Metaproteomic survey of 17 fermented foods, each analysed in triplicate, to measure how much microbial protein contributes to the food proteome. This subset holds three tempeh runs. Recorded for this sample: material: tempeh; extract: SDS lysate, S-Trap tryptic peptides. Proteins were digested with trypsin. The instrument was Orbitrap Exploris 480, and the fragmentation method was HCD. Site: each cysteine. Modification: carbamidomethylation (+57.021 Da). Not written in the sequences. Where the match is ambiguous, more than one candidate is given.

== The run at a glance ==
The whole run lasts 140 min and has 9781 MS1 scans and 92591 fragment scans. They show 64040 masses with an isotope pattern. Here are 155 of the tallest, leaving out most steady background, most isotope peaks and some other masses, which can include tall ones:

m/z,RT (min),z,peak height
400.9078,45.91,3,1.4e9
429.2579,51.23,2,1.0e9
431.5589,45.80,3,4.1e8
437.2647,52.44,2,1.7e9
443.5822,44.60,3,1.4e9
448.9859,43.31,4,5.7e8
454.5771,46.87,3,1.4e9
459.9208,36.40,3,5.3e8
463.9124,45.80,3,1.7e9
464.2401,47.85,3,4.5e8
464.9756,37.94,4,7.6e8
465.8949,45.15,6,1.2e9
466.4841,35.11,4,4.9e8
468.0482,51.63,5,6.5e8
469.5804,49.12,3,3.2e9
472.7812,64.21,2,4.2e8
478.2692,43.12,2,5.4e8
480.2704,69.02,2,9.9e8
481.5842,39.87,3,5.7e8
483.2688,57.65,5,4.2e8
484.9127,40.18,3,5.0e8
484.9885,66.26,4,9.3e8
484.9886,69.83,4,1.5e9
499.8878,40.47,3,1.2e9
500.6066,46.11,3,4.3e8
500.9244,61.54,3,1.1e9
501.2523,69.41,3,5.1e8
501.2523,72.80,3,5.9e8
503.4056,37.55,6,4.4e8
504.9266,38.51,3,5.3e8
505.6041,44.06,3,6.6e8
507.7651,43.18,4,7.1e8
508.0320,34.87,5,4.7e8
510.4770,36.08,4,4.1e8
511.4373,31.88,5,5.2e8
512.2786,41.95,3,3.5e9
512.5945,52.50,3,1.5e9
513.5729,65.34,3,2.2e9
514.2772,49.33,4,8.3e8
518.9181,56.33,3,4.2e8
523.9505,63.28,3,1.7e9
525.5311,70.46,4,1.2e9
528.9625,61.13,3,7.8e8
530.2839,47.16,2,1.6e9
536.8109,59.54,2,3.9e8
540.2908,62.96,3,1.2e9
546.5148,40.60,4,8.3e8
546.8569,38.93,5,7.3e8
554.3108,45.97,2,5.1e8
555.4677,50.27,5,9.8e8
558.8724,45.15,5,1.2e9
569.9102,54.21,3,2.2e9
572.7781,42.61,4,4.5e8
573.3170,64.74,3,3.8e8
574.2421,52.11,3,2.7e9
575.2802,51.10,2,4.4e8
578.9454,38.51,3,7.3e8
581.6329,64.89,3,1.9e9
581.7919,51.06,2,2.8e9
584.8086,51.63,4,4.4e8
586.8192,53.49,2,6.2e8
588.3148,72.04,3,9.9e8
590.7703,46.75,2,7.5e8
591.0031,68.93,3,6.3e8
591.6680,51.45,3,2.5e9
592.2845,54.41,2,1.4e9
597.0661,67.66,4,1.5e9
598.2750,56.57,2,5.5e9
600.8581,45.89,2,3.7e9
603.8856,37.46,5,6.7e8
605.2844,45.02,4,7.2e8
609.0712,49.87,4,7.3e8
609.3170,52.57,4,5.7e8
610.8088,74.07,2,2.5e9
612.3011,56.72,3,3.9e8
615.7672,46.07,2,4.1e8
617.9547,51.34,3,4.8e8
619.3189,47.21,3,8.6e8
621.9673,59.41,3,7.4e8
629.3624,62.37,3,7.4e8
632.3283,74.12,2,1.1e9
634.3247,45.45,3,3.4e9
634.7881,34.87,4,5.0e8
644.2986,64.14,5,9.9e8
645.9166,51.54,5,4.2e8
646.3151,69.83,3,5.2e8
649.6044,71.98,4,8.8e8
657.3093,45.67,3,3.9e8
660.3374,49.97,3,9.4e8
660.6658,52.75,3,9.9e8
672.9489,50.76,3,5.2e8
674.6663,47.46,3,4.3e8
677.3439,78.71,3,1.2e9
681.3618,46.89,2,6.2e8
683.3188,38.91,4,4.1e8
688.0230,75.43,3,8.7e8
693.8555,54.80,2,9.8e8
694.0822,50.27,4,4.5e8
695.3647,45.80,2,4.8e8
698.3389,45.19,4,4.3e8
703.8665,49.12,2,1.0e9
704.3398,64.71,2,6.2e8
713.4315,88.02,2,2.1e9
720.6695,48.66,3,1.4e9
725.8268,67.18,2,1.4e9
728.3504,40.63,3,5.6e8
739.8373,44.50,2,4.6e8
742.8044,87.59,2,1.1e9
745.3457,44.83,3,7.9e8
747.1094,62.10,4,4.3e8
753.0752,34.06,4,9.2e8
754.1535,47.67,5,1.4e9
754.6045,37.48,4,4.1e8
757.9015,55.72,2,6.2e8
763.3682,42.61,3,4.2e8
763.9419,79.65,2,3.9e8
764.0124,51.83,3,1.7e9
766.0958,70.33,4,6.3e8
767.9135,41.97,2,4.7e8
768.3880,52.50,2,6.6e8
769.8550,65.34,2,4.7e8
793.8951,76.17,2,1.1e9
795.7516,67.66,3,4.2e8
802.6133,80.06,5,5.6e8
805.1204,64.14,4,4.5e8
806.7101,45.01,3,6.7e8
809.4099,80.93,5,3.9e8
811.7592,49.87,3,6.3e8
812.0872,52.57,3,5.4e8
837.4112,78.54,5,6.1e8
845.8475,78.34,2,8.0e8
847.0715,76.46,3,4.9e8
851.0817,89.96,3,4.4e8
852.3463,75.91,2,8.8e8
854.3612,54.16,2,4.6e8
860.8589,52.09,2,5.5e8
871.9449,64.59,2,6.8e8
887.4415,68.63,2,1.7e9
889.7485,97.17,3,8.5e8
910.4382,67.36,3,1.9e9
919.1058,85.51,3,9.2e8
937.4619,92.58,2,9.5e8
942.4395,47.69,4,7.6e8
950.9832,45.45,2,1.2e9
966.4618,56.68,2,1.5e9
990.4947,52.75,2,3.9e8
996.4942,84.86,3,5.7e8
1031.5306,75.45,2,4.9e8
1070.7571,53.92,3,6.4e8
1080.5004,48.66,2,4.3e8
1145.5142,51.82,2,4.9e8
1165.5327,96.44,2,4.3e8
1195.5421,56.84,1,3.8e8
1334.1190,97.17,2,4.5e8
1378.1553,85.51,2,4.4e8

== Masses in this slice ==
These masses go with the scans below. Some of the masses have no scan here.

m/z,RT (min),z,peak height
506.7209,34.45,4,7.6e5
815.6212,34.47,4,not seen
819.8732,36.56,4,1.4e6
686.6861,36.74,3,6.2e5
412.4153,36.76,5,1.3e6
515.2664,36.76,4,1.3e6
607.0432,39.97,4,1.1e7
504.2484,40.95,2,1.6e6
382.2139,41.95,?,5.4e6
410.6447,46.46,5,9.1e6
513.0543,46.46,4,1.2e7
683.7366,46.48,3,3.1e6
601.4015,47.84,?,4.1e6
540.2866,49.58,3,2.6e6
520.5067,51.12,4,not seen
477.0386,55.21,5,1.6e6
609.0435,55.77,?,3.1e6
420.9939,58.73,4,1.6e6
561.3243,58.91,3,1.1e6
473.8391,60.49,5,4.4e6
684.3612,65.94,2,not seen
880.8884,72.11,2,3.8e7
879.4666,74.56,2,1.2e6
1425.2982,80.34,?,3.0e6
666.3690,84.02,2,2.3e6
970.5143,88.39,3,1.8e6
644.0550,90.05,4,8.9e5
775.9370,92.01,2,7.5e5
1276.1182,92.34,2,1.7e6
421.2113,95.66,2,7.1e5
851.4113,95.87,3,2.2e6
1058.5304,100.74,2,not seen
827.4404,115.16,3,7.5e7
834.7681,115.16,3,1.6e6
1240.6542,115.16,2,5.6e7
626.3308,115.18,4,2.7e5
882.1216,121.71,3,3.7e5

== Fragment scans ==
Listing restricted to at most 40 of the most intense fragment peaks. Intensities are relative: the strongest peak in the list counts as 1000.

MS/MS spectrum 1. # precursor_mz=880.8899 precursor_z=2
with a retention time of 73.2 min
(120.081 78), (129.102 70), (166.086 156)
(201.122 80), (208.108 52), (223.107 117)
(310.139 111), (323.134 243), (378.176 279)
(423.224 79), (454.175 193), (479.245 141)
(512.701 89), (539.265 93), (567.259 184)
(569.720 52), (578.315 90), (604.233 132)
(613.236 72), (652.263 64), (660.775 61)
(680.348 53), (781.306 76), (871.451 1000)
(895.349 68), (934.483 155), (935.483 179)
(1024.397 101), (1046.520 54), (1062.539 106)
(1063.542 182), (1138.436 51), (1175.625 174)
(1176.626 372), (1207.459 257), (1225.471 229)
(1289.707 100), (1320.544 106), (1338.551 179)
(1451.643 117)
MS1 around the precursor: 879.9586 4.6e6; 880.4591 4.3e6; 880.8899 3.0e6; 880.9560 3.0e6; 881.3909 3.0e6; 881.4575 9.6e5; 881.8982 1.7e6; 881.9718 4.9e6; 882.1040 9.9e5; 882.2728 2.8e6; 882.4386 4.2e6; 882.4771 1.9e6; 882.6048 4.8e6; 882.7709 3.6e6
Interpretation: HQQEEENEGGSILSGF 99%
Peak identities: b11-H2O 1207.459, b11 1225.471, b12 1338.551, y1 166.086, b11-H2O++ 604.233, b13 1451.643, y2 223.107, y3 310.139, b12-H2O 1320.544, b8 1024.397, b8++ 512.701, y4 423.224, Imm-F 120.081, b6 781.306, b11++ 613.236, b7 895.349, b5 652.263, b12-H2O++ 660.775, b10++ 569.720, b10 1138.436

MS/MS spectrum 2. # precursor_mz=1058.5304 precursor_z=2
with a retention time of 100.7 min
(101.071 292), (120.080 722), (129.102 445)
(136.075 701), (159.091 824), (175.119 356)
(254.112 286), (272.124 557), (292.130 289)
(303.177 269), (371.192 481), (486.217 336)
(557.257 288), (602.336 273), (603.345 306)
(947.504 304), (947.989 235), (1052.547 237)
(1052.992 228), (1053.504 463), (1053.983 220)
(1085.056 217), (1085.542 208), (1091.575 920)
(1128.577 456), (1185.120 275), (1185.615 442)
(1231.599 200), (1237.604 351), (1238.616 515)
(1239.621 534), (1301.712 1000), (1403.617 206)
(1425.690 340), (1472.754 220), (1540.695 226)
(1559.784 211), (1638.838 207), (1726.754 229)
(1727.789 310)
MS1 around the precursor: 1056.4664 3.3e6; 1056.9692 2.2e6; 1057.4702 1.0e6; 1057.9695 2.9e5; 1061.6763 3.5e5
Interpretation: [+42.0106]-ASAVDASGNPIPTSAVLMASSK 90%
Peak identities: y13 1301.712, y11 1091.575, b3 272.124, b4 371.192, y1-H2O 129.102, b5 486.217, b6 557.257, b3-H2O 254.112

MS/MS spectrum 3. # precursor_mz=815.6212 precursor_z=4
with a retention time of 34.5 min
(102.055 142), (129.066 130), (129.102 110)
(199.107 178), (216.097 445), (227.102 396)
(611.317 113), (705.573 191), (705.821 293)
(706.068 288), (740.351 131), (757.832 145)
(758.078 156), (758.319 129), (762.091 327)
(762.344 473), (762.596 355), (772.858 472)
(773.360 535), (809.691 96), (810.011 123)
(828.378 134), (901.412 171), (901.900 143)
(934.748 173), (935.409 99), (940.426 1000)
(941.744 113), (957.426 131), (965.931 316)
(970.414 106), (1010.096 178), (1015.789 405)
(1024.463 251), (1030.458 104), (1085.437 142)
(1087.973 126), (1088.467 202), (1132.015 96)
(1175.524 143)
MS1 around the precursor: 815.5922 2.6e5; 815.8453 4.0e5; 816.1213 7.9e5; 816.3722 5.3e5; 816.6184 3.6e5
Interpretation: unidentified

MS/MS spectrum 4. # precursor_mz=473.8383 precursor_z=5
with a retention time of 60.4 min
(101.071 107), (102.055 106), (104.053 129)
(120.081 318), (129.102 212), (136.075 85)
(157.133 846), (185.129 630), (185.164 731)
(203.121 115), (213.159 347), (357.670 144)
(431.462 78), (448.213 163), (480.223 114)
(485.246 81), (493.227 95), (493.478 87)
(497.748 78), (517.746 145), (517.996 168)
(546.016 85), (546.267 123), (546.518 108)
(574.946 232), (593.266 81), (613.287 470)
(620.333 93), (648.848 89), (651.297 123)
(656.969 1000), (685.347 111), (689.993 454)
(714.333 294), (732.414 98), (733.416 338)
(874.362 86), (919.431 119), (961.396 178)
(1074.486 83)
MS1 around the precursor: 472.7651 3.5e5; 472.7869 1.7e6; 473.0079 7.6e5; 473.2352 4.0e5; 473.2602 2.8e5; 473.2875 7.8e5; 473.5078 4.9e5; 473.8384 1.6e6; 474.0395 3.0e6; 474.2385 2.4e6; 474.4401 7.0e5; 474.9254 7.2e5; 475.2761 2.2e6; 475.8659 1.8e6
Interpretation: IALVMDGRGHLQISCPHMSSR 99%
Peak identities: y17+++ 656.969, a2 157.133, internal LV-CO 185.164, b2 185.129, y16+++ 613.287, y18+++ 689.993, internal LV 213.159, y6 714.333, y15+++ 574.946, y8 961.396, y6++ 357.670, Imm-M 104.053, y16++ 919.431, y4 480.223, Imm-Q 101.071, y7 874.362, y9 1074.486, y10-NH3++ 593.266

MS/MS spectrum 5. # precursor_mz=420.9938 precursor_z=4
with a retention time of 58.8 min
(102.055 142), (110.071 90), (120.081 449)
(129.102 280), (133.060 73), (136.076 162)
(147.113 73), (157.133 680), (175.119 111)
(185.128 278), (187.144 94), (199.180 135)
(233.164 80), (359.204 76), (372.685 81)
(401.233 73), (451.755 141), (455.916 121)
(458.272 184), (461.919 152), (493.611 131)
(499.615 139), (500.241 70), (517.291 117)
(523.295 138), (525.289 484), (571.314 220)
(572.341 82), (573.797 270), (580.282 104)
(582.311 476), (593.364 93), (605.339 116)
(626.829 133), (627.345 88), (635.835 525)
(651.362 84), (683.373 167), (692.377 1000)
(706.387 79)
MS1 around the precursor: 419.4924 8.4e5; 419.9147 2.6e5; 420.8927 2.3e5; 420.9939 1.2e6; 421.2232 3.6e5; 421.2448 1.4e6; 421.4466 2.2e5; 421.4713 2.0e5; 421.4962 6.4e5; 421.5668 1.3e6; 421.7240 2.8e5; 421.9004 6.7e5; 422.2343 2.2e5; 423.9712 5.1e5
Interpretation: LAILEARAHTFVSPR 99%
Peak identities: y12++ 692.377, a2 157.133, y11++ 635.835, Imm-F 120.081, b2 185.128, y10++ 571.314, y4 458.272, y12-H2O++ 683.373, y12+++ 461.919, Imm-E 102.055, y13+++ 499.615, y14+++ 523.295, y11-H2O++ 626.829, y5 605.339, y1 175.119, b6-H2O 593.364, Imm-H 110.071, y6 706.387, y3 359.204

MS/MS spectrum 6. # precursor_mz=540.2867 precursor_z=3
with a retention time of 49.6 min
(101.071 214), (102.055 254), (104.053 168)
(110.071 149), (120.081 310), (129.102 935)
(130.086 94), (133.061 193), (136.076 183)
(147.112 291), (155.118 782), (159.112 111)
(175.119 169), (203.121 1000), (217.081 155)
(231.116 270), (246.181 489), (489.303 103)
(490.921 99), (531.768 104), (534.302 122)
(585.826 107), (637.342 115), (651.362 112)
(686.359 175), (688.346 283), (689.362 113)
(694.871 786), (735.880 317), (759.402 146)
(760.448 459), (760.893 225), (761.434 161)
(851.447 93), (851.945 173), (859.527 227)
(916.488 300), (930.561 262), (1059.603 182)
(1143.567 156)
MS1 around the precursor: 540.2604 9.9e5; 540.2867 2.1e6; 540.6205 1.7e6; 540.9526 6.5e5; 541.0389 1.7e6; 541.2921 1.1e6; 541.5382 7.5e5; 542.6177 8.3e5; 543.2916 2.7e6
Interpretation: VMSNQEAVSAIKDVK 99%
Peak identities: a2 203.121, y1-H2O 129.102, y13++ 694.871, y2 246.181, y7 760.448, y1 147.112, b2 231.116, y9 930.561, Imm-E 102.055, y8 859.527, Imm-Q 101.071, y10 1059.603, y13-NH3++ 686.359, Imm-M 104.053, y12++ 651.362, y11-NH3++ 585.826, y4 489.303, y1-NH3 130.086

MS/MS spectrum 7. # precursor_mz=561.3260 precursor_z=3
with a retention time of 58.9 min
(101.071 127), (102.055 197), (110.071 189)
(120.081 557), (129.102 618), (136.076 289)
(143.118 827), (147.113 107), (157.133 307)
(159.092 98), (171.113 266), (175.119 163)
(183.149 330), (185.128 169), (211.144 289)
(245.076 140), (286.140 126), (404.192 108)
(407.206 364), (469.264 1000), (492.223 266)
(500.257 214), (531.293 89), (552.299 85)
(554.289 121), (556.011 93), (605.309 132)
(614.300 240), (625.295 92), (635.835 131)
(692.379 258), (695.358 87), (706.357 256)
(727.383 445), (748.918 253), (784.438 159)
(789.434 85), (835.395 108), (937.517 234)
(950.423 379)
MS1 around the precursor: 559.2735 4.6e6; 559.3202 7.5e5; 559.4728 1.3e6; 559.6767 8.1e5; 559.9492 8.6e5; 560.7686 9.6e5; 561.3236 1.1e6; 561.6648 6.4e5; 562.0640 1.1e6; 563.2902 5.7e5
Interpretation: LAILEARAHTFVSPR picked at isotope +1 80%
Peak identities: Imm-F 120.081, a2 157.133, y12++ 692.379, y13++ 748.918, Imm-E 102.055, Imm-H 110.071, b2 185.128, y1 175.119, y14++ 784.438, y11++ 635.835

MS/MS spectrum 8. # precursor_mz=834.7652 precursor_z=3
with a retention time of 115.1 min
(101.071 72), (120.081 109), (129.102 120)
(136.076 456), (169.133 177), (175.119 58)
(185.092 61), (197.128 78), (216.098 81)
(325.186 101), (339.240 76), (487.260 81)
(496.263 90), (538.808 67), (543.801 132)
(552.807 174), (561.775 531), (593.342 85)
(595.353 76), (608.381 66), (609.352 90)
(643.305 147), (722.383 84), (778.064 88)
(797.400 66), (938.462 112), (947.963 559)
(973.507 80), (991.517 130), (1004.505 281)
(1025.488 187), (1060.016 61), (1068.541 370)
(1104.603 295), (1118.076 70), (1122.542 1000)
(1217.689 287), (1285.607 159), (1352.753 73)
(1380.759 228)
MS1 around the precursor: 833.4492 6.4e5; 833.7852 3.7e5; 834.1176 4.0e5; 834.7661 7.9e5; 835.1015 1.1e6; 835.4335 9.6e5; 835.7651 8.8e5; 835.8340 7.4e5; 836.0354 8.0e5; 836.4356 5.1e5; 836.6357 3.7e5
Interpretation: none found

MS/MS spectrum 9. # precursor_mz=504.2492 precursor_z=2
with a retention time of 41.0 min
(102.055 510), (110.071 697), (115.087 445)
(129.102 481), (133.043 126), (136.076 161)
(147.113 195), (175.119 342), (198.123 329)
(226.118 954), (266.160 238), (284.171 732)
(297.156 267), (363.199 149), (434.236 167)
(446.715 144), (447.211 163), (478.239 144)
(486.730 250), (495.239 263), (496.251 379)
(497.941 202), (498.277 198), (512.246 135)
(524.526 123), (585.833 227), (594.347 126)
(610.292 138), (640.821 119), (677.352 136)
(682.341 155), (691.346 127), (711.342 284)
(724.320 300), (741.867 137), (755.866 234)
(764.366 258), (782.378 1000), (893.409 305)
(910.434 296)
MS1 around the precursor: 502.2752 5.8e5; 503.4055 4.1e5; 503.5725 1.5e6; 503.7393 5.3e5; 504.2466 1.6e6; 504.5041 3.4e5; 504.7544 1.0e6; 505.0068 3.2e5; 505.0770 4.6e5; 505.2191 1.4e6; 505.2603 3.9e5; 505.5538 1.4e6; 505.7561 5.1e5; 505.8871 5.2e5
Interpretation: PQATNPDHK 99%
Peak identities: y7 782.378, b2 226.118, y2 284.171, Imm-H 110.071, y1-H2O 129.102, y4 496.251, a2 198.123, y8-NH3 893.409, b7 724.320, y8 910.434, y6 711.342, b3 297.156, precursor-H2O++ 495.239, y7-H2O 764.366, y2-H2O 266.160, y1 147.113, y8-NH3++ 447.211, y8-H2O++ 446.715, y4-H2O 478.239, y5 610.292, b5 512.246

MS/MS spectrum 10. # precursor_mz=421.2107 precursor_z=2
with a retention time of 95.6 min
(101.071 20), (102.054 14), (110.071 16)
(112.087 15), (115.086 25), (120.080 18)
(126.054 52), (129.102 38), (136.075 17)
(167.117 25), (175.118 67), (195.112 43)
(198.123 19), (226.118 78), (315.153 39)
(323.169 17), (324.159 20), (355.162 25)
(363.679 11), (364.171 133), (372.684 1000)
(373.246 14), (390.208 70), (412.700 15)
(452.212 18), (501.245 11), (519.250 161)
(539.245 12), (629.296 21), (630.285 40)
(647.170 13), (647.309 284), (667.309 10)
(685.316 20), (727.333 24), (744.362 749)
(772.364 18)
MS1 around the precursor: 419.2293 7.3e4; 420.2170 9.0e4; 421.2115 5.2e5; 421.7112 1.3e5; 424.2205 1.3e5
Interpretation: PPQESQR 99%
Peak identities: y6++ 372.684, y6 744.362, y5 647.309, y4 519.250, y6-NH3++ 364.171, internal PQ 226.118, y3 390.208, y1 175.118, b2 195.112, y5-NH3 630.285, y5-H2O++ 315.153, internal PQE 355.162, a2 167.117, y6-NH3 727.333, y5-H2O 629.296, y5++ 324.159, Imm-Q 101.071, internal PQ-CO 198.123, b4 452.212, b3 323.169, precursor-NH3++ 412.700, Imm-R-NH3 112.087, Imm-E 102.054, b5 539.245, y6-H2O++ 363.679, b6 667.309

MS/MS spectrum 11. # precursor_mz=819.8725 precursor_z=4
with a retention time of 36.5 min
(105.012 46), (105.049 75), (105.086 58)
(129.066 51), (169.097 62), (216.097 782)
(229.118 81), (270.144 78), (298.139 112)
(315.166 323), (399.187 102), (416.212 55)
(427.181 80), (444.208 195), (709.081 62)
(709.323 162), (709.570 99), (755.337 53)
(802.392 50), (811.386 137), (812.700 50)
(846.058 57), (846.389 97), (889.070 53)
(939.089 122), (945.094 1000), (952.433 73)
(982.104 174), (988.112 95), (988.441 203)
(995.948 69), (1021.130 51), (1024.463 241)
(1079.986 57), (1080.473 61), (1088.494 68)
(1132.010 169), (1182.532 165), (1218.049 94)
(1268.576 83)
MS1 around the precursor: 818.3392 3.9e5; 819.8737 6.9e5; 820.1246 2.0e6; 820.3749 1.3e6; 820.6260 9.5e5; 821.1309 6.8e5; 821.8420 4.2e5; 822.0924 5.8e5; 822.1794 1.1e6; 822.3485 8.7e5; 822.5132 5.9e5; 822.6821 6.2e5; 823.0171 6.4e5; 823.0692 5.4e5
Interpretation: TNVEPAETATSQGSGENEENKEKEESSAPAR 90%
Peak identities: y27+++ 945.094, b2 216.097, b3 315.166, y19++ 1024.463, y28+++ isotope 988.441, b4 444.208, y21++ 1132.010, y22++ 1182.532, b3-NH3 298.139, internal PAET 399.187, y8 846.389, y28+++ 988.112, y23++ 1218.049, y24++ 1268.576, internal VE 229.118, b4-NH3 427.181, y17++ 952.433, y18++ 995.948, y20++ 1088.494, internal PA 169.097, y20-NH3++ 1079.986, y24+++ 846.058, a4 416.212, y25+++ 889.070, y29+++ 1021.130, y14++ 802.392

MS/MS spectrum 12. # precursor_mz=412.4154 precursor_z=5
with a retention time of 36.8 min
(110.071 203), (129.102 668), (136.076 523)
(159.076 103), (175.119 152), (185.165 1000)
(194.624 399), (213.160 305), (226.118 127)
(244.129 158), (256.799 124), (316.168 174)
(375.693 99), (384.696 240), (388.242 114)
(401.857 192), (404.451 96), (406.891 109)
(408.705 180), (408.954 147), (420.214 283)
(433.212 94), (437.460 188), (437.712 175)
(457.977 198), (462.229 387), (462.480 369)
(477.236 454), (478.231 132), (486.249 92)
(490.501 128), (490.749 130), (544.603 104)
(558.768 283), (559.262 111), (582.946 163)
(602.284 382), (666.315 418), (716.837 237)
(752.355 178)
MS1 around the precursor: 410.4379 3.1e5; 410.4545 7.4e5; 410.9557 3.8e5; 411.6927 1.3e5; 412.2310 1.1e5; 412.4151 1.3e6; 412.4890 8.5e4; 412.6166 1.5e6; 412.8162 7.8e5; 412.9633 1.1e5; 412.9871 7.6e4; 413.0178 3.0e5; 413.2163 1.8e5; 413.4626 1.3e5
Interpretation: VLVDKATGASYNAHGAN[+0.9840]GRR 99%
Peak identities: a2 185.165, Imm-Y 136.076, y9++ 477.236, y13++ 666.315, y3++ 194.624, y11++ 602.284, b2 213.160, y8++ 420.214, y10++ 558.768, y7++ 384.696, y14++ 716.837, Imm-H 110.071, y11+++ 401.857, y15++ 752.355, y6++ 316.168, y17+++ 582.946, internal DK 244.129, y1 175.119, y14+++ 478.231, y7+++ 256.799, y3 388.242, y16+++ 544.603, internal TG 159.076

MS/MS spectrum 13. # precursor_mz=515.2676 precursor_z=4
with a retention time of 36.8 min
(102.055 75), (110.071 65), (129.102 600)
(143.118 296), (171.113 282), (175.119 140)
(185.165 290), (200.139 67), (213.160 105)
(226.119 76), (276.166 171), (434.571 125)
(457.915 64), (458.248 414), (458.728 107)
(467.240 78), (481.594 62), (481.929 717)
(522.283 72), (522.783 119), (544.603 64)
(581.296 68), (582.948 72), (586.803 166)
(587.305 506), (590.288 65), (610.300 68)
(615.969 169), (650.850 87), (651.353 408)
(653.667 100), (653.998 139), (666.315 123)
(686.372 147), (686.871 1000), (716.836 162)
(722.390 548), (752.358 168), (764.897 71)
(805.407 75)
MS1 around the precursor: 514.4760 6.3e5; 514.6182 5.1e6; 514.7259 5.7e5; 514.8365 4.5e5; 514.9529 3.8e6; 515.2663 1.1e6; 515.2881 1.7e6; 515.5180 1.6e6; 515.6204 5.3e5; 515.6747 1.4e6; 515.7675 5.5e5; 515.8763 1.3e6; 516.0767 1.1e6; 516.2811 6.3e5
The same neutral mass as scan 12, in a different charge state and at about the same time. Recurring here: scan 12's b2, y1, y13++, y14++, y15++, y16+++ and y17+++.
Interpretation: VLVDKATGASYNAHGAN[+0.9840]GRR 60%; else VLVDKATGASYN[+0.9840]AHGANGRR 15%
The fragments leave the site open.
Peak identities, assuming the first: a2 185.165, y18+++ 615.969, y15++ 752.358, y14++ 716.836, y1 175.119, y19+++ isotope 653.998, y13++ 666.315, b2 213.160, y19+++ 653.667, y17+++ 582.948, Imm-H 110.071, y16+++ 544.603

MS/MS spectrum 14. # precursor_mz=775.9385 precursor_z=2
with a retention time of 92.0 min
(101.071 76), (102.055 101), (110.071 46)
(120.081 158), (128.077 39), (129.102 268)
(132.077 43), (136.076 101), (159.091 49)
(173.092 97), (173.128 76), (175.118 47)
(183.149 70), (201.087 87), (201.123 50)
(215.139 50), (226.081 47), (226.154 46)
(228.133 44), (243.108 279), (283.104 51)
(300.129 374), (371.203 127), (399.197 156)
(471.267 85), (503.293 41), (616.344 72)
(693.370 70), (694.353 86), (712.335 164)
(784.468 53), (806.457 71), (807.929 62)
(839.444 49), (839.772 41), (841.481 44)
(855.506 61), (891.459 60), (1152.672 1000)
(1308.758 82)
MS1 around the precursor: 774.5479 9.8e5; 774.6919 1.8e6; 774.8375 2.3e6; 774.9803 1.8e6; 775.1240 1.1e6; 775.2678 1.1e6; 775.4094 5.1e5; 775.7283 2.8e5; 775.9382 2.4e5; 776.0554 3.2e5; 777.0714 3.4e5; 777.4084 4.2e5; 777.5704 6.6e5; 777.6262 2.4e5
Interpretation: NQGVPSLASLLPGAAR 90%
Peak identities: y12 1152.672, b3 300.129, b2 243.108, b4 399.197, a4 371.203, y5 471.267, y14 1308.758, Imm-Q 101.071, internal SL-CO 173.128, y9 855.506, y8 784.468, b3-NH3 283.104, internal SL 201.123, y1 175.118, b2-NH3 226.081

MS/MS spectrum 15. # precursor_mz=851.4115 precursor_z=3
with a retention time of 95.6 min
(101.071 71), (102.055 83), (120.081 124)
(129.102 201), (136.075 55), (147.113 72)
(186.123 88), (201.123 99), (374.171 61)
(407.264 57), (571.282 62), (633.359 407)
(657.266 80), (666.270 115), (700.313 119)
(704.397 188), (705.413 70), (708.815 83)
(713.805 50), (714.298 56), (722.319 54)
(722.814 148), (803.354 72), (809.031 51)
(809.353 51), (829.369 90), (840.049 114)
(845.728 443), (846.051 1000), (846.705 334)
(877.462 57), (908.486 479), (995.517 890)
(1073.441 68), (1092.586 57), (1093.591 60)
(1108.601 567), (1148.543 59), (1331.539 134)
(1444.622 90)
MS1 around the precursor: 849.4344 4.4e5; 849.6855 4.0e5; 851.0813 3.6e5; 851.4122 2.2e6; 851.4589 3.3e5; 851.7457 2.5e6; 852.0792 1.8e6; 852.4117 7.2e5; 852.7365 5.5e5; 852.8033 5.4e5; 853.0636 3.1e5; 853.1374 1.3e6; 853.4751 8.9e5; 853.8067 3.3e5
Interpretation: GKQQEEEN[+0.9840]EGSNILSGFAPEFLK 90%; else GKQQEEENEGSN[+0.9840]ILSGFAPEFLK 5%
The fragments leave the site open.
Peak identities, assuming the first: y9 995.517, y10 1108.601, y8 908.486, precursor-NH3+++ 845.728, y5 633.359, y1-H2O 129.102, y6 704.397, b13++ 722.814, b12 1331.539, Imm-F 120.081, b12++ 666.270, internal LS 201.123, b7 829.369, b13 1444.622, b2 186.123, Imm-E 102.055, b12-H2O++ 657.266, y1 147.113, Imm-Q 101.071, b9 1073.441, b5 571.282, internal PEF 374.171, y3 407.264, b13-NH3++ 714.298, b13-H2O++ 713.805

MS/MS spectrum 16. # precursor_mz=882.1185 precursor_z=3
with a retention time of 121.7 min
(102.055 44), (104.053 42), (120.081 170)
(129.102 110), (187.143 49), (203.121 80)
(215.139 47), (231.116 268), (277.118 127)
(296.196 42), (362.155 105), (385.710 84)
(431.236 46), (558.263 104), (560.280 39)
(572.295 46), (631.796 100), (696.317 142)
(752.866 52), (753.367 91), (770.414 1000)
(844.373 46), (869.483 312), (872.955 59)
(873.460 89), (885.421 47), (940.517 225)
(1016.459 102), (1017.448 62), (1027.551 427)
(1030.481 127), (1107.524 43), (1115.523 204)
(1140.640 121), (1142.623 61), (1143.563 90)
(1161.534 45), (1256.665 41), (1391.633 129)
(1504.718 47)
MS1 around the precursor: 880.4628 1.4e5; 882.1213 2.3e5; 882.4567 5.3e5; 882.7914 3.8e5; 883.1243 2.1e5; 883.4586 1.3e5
Interpretation: MVMPGDNVTAVFELISAVPLEAGQR 99%
Peak identities: y7 770.414, y10 1027.551, y8 869.483, b2 231.116, y9 940.517, b11 1115.523, Imm-F 120.081, b13 1391.633, internal FE 277.118, y11 1140.640, b3 362.155, b10 1016.459, y7++ 385.710, a2 203.121, b14 1504.718, y4 431.236, b8 844.373, Imm-E 102.055, Imm-M 104.053, y5 560.280

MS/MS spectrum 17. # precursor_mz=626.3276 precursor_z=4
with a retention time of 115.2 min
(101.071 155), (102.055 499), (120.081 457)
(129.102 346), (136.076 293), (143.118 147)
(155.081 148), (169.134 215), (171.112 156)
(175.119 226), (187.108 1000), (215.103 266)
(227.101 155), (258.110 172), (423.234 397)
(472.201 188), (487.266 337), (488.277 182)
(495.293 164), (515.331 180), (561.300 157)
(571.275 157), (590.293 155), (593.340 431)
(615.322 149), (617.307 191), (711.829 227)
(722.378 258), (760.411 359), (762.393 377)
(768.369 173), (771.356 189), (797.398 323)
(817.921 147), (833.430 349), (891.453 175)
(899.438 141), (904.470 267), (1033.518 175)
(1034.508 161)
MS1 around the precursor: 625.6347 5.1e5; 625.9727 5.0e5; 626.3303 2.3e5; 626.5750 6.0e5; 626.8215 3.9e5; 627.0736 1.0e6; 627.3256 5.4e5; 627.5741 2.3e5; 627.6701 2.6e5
Interpretation: LGPVQLPYTLLYPSSEEGLTFR, carrying a sodium ion in place of a proton (+21.982 Da) at an undetermined site 40%
Peak identities: Imm-E 102.055, Imm-F 120.081, y5 593.340, y3 423.234, Imm-Y 136.076, y6 722.378, y1 175.119, b5 495.293, b2 171.112, Imm-Q 101.071, a2 143.118, y15++ 899.438

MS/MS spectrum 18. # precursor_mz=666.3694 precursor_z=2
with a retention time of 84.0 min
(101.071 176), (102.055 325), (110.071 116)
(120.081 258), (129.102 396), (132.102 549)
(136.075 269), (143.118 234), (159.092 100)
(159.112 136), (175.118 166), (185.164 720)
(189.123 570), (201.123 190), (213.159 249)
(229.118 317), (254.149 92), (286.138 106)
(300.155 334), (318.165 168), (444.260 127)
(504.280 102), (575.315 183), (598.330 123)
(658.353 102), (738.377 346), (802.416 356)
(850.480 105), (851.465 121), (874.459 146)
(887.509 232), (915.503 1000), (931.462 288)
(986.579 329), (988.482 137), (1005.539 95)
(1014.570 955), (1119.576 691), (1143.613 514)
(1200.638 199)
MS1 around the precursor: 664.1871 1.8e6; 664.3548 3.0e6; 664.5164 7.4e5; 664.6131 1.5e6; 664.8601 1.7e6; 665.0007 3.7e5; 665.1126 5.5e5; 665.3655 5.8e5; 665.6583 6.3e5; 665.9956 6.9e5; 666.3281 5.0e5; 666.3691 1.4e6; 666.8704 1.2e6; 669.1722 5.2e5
Interpretation: VINDRFGIVEGL 99%
Peak identities: b8 915.503, b9 1014.570, a2 185.164, y10 1119.576, y2 189.123, y1 132.102, b10 1143.613, b7 802.416, y3-H2O 300.155, a9 986.579, Imm-E 102.055, internal VE 229.118, Imm-F 120.081, b2 213.159, a8 887.509, b11 1200.638, internal VE-CO 201.123, y3 318.165, b5 598.330, internal VEG 286.138, y9 1005.539

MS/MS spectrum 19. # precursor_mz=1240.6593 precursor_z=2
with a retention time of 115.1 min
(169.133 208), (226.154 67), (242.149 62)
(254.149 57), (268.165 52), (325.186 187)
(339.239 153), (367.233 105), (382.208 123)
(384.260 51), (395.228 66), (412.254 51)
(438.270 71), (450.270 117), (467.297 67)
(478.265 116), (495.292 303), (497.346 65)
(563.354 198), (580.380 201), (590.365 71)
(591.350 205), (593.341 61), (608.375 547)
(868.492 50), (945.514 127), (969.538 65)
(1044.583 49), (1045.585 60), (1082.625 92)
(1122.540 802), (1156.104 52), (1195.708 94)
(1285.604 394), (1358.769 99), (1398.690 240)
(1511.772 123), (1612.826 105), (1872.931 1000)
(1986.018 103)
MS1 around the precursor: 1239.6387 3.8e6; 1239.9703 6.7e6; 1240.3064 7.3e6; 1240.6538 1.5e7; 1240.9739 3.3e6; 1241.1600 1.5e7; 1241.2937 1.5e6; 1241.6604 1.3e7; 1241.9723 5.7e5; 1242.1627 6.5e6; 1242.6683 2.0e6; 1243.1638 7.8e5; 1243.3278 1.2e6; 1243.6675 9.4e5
Interpretation: LGPVQLPYTLLYPSSEEGLTFR 90%
Peak identities: y16 1872.931, y10 1122.540, b6 608.375, y11 1285.604, b5 495.292, y12 1398.690, b6-NH3 591.350, a6 580.380, internal PVQ 325.186, a4 339.239, y13 1511.772, internal GPVQ 382.208, b5-NH3 478.265, b4 367.233, y14 1612.826, y17 1986.018, b12 1358.769, b11 1195.708, b10 1082.625, b6-H2O 590.365, internal PVQL 438.270, a5 467.297, b9 969.538, internal QL 242.149, y5 593.341, internal GPV 254.149, b3 268.165, b8 868.492

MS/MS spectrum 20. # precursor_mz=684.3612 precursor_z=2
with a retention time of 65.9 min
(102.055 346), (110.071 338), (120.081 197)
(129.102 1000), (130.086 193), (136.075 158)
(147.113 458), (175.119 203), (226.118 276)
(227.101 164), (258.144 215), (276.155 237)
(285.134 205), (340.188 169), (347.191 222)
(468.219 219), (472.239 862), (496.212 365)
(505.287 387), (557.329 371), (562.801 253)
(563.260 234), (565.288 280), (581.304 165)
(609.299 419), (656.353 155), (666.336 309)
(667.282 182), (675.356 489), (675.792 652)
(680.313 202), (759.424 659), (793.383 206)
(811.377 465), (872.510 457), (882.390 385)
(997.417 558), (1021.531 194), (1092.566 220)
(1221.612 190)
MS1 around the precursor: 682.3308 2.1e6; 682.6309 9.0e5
Interpretation: GSVDHITTPLAEK 99%
Peak identities: y1-H2O 129.102, y7 759.424, precursor-H2O++ 675.356, y1 147.113, y8 872.510, b6 609.299, y9++ 505.287, y5 557.329, b5 496.212, Imm-E 102.055, Imm-H 110.071, b3-H2O 226.118, y10++ 562.801, y2 276.155, y3 347.191, b11 1092.566, a5 468.219, y2-H2O 258.144, b8-H2O 793.383, b10 1021.531, y1-NH3 130.086, b12 1221.612, a6 581.304

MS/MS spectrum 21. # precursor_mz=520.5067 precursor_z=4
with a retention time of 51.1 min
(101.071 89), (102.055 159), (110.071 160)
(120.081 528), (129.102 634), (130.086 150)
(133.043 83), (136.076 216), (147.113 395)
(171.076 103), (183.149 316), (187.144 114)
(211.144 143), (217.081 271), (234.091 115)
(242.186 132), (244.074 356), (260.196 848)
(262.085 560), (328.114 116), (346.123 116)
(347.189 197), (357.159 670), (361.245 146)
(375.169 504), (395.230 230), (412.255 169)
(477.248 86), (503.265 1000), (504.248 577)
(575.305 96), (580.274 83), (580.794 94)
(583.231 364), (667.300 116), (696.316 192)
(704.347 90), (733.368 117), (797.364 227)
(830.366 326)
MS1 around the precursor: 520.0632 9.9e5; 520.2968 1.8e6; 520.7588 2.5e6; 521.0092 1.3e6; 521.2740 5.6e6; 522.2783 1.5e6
Interpretation: SKHFLAQSFNTNEDIAEK 90%
Peak identities: y1-H2O 129.102, Imm-F 120.081, y1 147.113, y3 347.189, Imm-H 110.071, Imm-E 102.055, y1-NH3 130.086, y5 575.305, b10++ 580.794, y6 704.347, Imm-Q 101.071

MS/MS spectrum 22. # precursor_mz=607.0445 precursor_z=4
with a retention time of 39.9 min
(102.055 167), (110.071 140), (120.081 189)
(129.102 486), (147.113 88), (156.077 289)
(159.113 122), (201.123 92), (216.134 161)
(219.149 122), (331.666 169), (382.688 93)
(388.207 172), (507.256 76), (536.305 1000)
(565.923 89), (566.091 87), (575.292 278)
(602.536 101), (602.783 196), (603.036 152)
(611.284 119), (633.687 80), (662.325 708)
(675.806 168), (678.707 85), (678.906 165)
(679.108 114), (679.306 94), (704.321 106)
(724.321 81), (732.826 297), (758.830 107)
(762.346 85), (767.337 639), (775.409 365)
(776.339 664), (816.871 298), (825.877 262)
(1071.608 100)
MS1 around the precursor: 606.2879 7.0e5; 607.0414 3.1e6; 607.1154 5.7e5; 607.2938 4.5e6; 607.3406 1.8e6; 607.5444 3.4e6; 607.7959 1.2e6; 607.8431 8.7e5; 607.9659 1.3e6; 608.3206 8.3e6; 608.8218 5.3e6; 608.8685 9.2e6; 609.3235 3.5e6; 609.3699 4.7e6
Interpretation: AKELEDNEEFFNALISAPMEK 60%
Peak identities: y6 662.325, y1-H2O 129.102, y7 775.409, y5 575.292, Imm-F 120.081, y7++ 388.207, y6++ 331.666, Imm-E 102.055, y1 147.113

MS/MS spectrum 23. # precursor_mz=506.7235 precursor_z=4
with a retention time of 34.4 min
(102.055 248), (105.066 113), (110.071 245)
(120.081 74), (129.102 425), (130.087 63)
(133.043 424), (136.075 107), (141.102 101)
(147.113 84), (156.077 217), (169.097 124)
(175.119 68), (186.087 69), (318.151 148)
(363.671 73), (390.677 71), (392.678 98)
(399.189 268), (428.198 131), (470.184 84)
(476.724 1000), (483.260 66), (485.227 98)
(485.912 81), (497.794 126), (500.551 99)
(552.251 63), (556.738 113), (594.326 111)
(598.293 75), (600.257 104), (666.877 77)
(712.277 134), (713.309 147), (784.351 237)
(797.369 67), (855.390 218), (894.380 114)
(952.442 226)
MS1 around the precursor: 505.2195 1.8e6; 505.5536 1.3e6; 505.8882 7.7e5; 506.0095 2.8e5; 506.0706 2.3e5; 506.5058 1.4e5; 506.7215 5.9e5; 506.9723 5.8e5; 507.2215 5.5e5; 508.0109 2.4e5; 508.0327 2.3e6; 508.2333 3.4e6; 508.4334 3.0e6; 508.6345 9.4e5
Interpretation: ANTHQCLSCPAASRPGCH 99%
Peak identities: y9++ 476.724, Imm-C(cam) 133.043, Imm-H 110.071, y7 784.351, y9 952.442, y8 855.390, y1 156.077, y9+++ 318.151, y6 713.309, b6 712.277, y8++ 428.198, internal PA 169.097, b8-H2O 894.380, y10++ 556.738, y11++ 600.257, internal PA-CO 141.102, y7++ 392.678, y4 470.184, b2 186.087, b5 552.251

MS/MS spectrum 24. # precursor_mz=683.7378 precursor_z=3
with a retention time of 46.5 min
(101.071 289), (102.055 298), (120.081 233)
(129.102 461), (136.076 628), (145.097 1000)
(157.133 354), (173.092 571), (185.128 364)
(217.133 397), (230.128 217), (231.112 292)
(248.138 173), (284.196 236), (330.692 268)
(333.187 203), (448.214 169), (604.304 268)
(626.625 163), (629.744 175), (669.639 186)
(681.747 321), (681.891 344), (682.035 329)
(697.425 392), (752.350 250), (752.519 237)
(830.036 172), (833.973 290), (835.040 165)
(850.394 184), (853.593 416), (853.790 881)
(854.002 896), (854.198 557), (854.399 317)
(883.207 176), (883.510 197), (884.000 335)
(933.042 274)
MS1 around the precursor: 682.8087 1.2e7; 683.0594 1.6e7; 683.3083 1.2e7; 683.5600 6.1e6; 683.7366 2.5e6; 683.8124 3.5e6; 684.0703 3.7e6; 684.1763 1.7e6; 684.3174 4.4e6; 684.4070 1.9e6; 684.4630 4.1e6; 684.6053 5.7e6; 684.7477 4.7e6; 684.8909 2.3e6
Interpretation: ALVVVEKENEKIPEPVKK 60%
Peak identities: y1-H2O 129.102, y6 697.425, b2 185.128, a2 157.133, Imm-E 102.055, y14++ 833.973, y16++ 933.042, b3 284.196, y15++ 883.510

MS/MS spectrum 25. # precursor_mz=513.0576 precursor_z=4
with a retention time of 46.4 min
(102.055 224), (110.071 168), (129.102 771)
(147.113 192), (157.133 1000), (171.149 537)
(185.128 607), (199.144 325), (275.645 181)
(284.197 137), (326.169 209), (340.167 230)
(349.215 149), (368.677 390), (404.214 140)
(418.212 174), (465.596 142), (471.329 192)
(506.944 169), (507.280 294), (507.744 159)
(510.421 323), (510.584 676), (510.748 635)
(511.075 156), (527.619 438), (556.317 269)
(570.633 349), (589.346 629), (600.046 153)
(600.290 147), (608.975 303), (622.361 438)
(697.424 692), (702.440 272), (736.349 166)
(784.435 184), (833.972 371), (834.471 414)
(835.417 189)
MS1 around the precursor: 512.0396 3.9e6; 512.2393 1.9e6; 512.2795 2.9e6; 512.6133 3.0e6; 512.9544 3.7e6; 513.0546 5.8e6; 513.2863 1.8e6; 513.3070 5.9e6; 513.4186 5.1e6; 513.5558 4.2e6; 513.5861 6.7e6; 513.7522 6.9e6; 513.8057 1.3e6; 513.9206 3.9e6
Interpretation: ALVVVEKENEKIPEPVKK 90%
Peak identities: a2 157.133, y1-H2O 129.102, y6 697.424, y15+++ 589.346, b2 185.128, y16+++ 622.361, y14++ isotope 834.471, y14++ 833.972, y14+++ 556.317, Imm-E 102.055, internal EPV 326.169, y4 471.329, y1 147.113, y13++ 784.435, y6++ 349.215, b3 284.197

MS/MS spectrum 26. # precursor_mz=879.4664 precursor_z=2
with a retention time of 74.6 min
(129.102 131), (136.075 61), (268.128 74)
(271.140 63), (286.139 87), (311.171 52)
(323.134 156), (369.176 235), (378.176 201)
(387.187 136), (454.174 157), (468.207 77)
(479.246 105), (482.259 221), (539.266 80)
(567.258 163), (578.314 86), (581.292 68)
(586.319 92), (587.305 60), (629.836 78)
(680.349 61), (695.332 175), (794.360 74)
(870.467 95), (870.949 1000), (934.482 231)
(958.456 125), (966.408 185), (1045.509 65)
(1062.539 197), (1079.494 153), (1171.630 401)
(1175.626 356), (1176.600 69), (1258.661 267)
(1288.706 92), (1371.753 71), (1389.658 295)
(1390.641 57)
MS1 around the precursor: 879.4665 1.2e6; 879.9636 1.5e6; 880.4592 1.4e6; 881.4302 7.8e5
Interpretation: [+42.0106]-ATATLSPADADKLSNLK 90%
Peak identities: precursor-NH3++ 870.949, y11 1171.630, y12 1258.661, b4-H2O 369.176, b5-H2O 482.259, b4 387.187, y1-H2O 129.102, precursor-H2O++ 870.467, y11++ 586.319, b3 286.139, y12++ 629.836, b3-H2O 268.128, y13 1371.753, b6 587.305
Likely interfering peptide: QPNMILQGDAIVTSSGK/2 at m/z 879.95, with y5 479.246, y6 578.314, y10 934.482, y11 1062.539, y12 1175.626, y13 1288.706

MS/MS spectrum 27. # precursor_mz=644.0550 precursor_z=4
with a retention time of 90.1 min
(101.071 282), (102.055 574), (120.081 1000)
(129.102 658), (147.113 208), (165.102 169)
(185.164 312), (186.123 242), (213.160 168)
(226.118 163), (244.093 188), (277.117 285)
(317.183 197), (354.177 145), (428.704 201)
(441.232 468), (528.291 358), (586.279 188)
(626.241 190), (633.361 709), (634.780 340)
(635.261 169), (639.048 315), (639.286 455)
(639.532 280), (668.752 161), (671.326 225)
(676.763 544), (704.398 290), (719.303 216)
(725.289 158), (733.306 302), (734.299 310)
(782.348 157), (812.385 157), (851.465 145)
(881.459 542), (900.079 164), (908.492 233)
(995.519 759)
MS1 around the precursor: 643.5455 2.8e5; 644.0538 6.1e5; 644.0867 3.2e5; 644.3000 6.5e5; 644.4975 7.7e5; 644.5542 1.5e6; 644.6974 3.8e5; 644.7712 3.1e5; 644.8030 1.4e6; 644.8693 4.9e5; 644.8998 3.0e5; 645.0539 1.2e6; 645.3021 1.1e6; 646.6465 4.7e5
Interpretation: GKQQEEENEGSNILSGFAPEFLK plus a sodium ion in place of a proton (+21.982 Da), site not determined 40%
Peak identities: Imm-F 120.081, y9 995.519, y5 633.361, y1-H2O 129.102, Imm-E 102.055, b12++ 676.763, b13++ 733.306, y6 704.398, Imm-Q 101.071, b2 186.123, y8 908.492, y1 147.113, y5++ 317.183, y7 851.465

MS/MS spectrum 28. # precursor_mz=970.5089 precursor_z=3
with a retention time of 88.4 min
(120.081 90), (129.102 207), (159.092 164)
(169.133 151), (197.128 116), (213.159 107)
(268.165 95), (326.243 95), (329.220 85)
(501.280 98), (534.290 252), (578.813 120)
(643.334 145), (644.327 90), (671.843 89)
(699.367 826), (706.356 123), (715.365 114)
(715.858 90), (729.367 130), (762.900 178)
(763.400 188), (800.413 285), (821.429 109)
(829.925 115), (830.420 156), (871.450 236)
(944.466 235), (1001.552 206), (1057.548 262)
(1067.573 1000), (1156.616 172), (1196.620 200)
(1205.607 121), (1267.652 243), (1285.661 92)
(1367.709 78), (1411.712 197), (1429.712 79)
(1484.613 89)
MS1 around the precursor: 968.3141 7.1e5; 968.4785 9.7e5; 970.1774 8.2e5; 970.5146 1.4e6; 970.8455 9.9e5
Interpretation: no peptide assigned
Part of the spectrum fits: ISGVTGEGSGVIVEGSLVAEPVATPPAADTK/3 at m/z 970.18, with b7 644.327, y7 699.367, y8 800.413, y9 871.450, b11 944.466, b12 1057.548, y11 1067.573, b13 1156.616, y12 1196.620, y13 1267.652, b14 1285.661, b16 1429.712

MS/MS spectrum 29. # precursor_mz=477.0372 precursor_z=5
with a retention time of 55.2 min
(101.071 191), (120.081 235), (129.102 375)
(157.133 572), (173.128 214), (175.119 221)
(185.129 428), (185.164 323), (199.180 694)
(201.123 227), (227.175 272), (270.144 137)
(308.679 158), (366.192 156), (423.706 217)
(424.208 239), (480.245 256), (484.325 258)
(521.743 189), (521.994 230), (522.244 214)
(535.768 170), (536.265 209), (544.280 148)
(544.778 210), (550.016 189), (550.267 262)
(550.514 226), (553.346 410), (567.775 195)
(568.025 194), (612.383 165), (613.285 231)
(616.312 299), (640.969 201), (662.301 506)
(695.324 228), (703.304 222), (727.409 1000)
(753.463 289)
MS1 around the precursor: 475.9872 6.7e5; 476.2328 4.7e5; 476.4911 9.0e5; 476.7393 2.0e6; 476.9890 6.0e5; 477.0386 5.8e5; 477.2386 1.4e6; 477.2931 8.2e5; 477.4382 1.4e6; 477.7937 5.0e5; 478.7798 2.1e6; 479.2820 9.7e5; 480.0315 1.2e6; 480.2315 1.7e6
Interpretation: IALVMDGRGHLQISCPHM[+15.9949]SSR 35%; else IALVM[+15.9949]DGRGHLQISCPHMSSR 25%
The fragments leave the site open.
Peak identities, assuming the first: a2 157.133, y17+++ 662.301, b2 185.129, y18+++ 695.324, y1 175.119, Imm-Q 101.071

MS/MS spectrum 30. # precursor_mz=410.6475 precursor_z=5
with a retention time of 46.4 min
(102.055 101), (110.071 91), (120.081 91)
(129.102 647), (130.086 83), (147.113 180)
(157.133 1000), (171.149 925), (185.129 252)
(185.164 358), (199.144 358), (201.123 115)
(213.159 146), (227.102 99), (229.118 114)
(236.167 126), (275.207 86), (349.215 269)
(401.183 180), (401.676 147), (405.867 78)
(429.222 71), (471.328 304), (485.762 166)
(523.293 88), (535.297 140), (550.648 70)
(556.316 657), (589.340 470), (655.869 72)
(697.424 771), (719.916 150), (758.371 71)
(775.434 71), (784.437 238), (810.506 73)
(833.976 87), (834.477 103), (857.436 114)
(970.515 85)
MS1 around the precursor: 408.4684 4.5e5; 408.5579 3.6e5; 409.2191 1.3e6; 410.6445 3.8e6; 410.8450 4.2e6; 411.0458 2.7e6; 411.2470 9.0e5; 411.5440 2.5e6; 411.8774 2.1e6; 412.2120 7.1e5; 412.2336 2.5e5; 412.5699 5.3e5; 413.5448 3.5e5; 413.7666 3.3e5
Same neutral mass as scan 25, at another charge and at about the same time. Shared peaks include that scan's y1, y4, y6, y6++, y13++, y14++, y14+++ and y15+++.
Interpretation: ALVVVEKENEKIPEPVKK 90%
Peak identities: a2 157.133, internal VV-CO 171.149, y6 697.424, y14+++ 556.316, y1-H2O 129.102, y15+++ 589.340, internal LV-CO 185.164, internal VV 199.144, y4 471.328, y6++ 349.215, b2 185.129, y13++ 784.437, y1 147.113, y12++ 719.916, internal LV 213.159, y4++ 236.167, internal VE-CO 201.123, internal VE 229.118, y14++ isotope 834.477, Imm-E 102.055, internal PE 227.102, y13+++ 523.293, y14++ 833.976, y2 275.207, y1-NH3 130.086, y7 810.506, y11++ 655.869, y13-H2O++ 775.434

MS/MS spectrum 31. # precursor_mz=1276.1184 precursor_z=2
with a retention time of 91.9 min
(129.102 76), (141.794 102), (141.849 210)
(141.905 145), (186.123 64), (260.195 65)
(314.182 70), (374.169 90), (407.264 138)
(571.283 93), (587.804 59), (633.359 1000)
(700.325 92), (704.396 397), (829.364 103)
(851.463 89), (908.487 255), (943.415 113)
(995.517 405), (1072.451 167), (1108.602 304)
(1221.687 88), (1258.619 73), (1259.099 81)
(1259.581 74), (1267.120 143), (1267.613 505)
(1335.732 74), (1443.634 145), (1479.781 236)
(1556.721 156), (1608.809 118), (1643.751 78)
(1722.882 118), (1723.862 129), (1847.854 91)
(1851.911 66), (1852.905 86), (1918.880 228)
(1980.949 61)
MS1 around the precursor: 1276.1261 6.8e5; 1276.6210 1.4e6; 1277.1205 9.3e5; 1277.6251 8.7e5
Against scan 15, this peptide measures about 0.99 Da lighter. Shared peaks include scan 15's b5, b7, y3, y5, y6, y8, y9 and y10. Moved by the same mass: that scan's b9 to 1072.451, b13 to 1443.634.
Interpretation: GKQQEEENEGSNILSGFAPEFLK 99%
Peak identities: y5 633.359, precursor-NH3++ 1267.613, y9 995.517, y6 704.396, y10 1108.602, y8 908.487, y14 1479.781, b18 1918.880, b9 1072.451, b14 1556.721, b13 1443.634, precursor-H2O++ 1267.120, y3 407.264, y16 1722.882, y15 1608.809, b8 943.415, b7 829.364, b5 571.283, b6 700.325, b17 1847.854, internal PEF 374.169, y7 851.463, y11 1221.687, y17 isotope 1852.905, b15 1643.751, y1-H2O 129.102, y12 1335.732, b3 314.182, y17 1851.911, y2 260.195, b2 186.123, y18 1980.949

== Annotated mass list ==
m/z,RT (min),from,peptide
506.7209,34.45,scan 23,ANTHQCLSCPAASRPGCH
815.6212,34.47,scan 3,no label
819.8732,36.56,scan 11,TNVEPAETATSQGSGENEENKEKEESSAPAR
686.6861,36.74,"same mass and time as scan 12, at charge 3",VLVDKATGASYNAHGAN[+0.9840]GRR
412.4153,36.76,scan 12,VLVDKATGASYNAHGAN[+0.9840]GRR
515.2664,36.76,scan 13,VLVDKATGASYNAHGAN[+0.9840]GRR (uncertain)
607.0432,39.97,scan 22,AKELEDNEEFFNALISAPMEK (uncertain)
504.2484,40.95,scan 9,PQATNPDHK
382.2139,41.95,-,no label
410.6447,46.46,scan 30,ALVVVEKENEKIPEPVKK
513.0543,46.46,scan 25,ALVVVEKENEKIPEPVKK
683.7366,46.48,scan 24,ALVVVEKENEKIPEPVKK (uncertain)
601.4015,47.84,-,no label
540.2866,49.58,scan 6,VMSNQEAVSAIKDVK
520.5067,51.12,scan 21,SKHFLAQSFNTNEDIAEK
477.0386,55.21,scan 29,IALVMDGRGHLQISCPHM[+15.9949]SSR (only a guess)
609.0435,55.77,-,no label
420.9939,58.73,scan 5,LAILEARAHTFVSPR
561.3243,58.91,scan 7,LAILEARAHTFVSPR picked at isotope +1 (uncertain)
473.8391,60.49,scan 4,IALVMDGRGHLQISCPHMSSR
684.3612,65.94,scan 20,GSVDHITTPLAEK
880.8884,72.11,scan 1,HQQEEENEGGSILSGF
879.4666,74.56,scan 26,[+42.0106]-ATATLSPADADKLSNLK
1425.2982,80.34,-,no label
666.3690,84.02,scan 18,VINDRFGIVEGL
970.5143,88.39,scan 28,no label
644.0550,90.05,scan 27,"GKQQEEENEGSNILSGFAPEFLK, carrying a sodium ion in place of a proton (+21.982 Da) at an undetermined site (only a guess)"
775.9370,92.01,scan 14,NQGVPSLASLLPGAAR
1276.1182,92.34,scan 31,GKQQEEENEGSNILSGFAPEFLK
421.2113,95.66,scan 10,PPQESQR
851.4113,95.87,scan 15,GKQQEEEN[+0.9840]EGSNILSGFAPEFLK (site uncertain)
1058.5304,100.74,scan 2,[+42.0106]-ASAVDASGNPIPTSAVLMASSK
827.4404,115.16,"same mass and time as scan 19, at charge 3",LGPVQLPYTLLYPSSEEGLTFR
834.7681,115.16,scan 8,no label
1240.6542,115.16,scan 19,LGPVQLPYTLLYPSSEEGLTFR
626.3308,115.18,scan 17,"LGPVQLPYTLLYPSSEEGLTFR, carrying a sodium ion in place of a proton (+21.982 Da) at an undetermined site (only a guess)"
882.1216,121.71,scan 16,MVMPGDNVTAVFELISAVPLEAGQR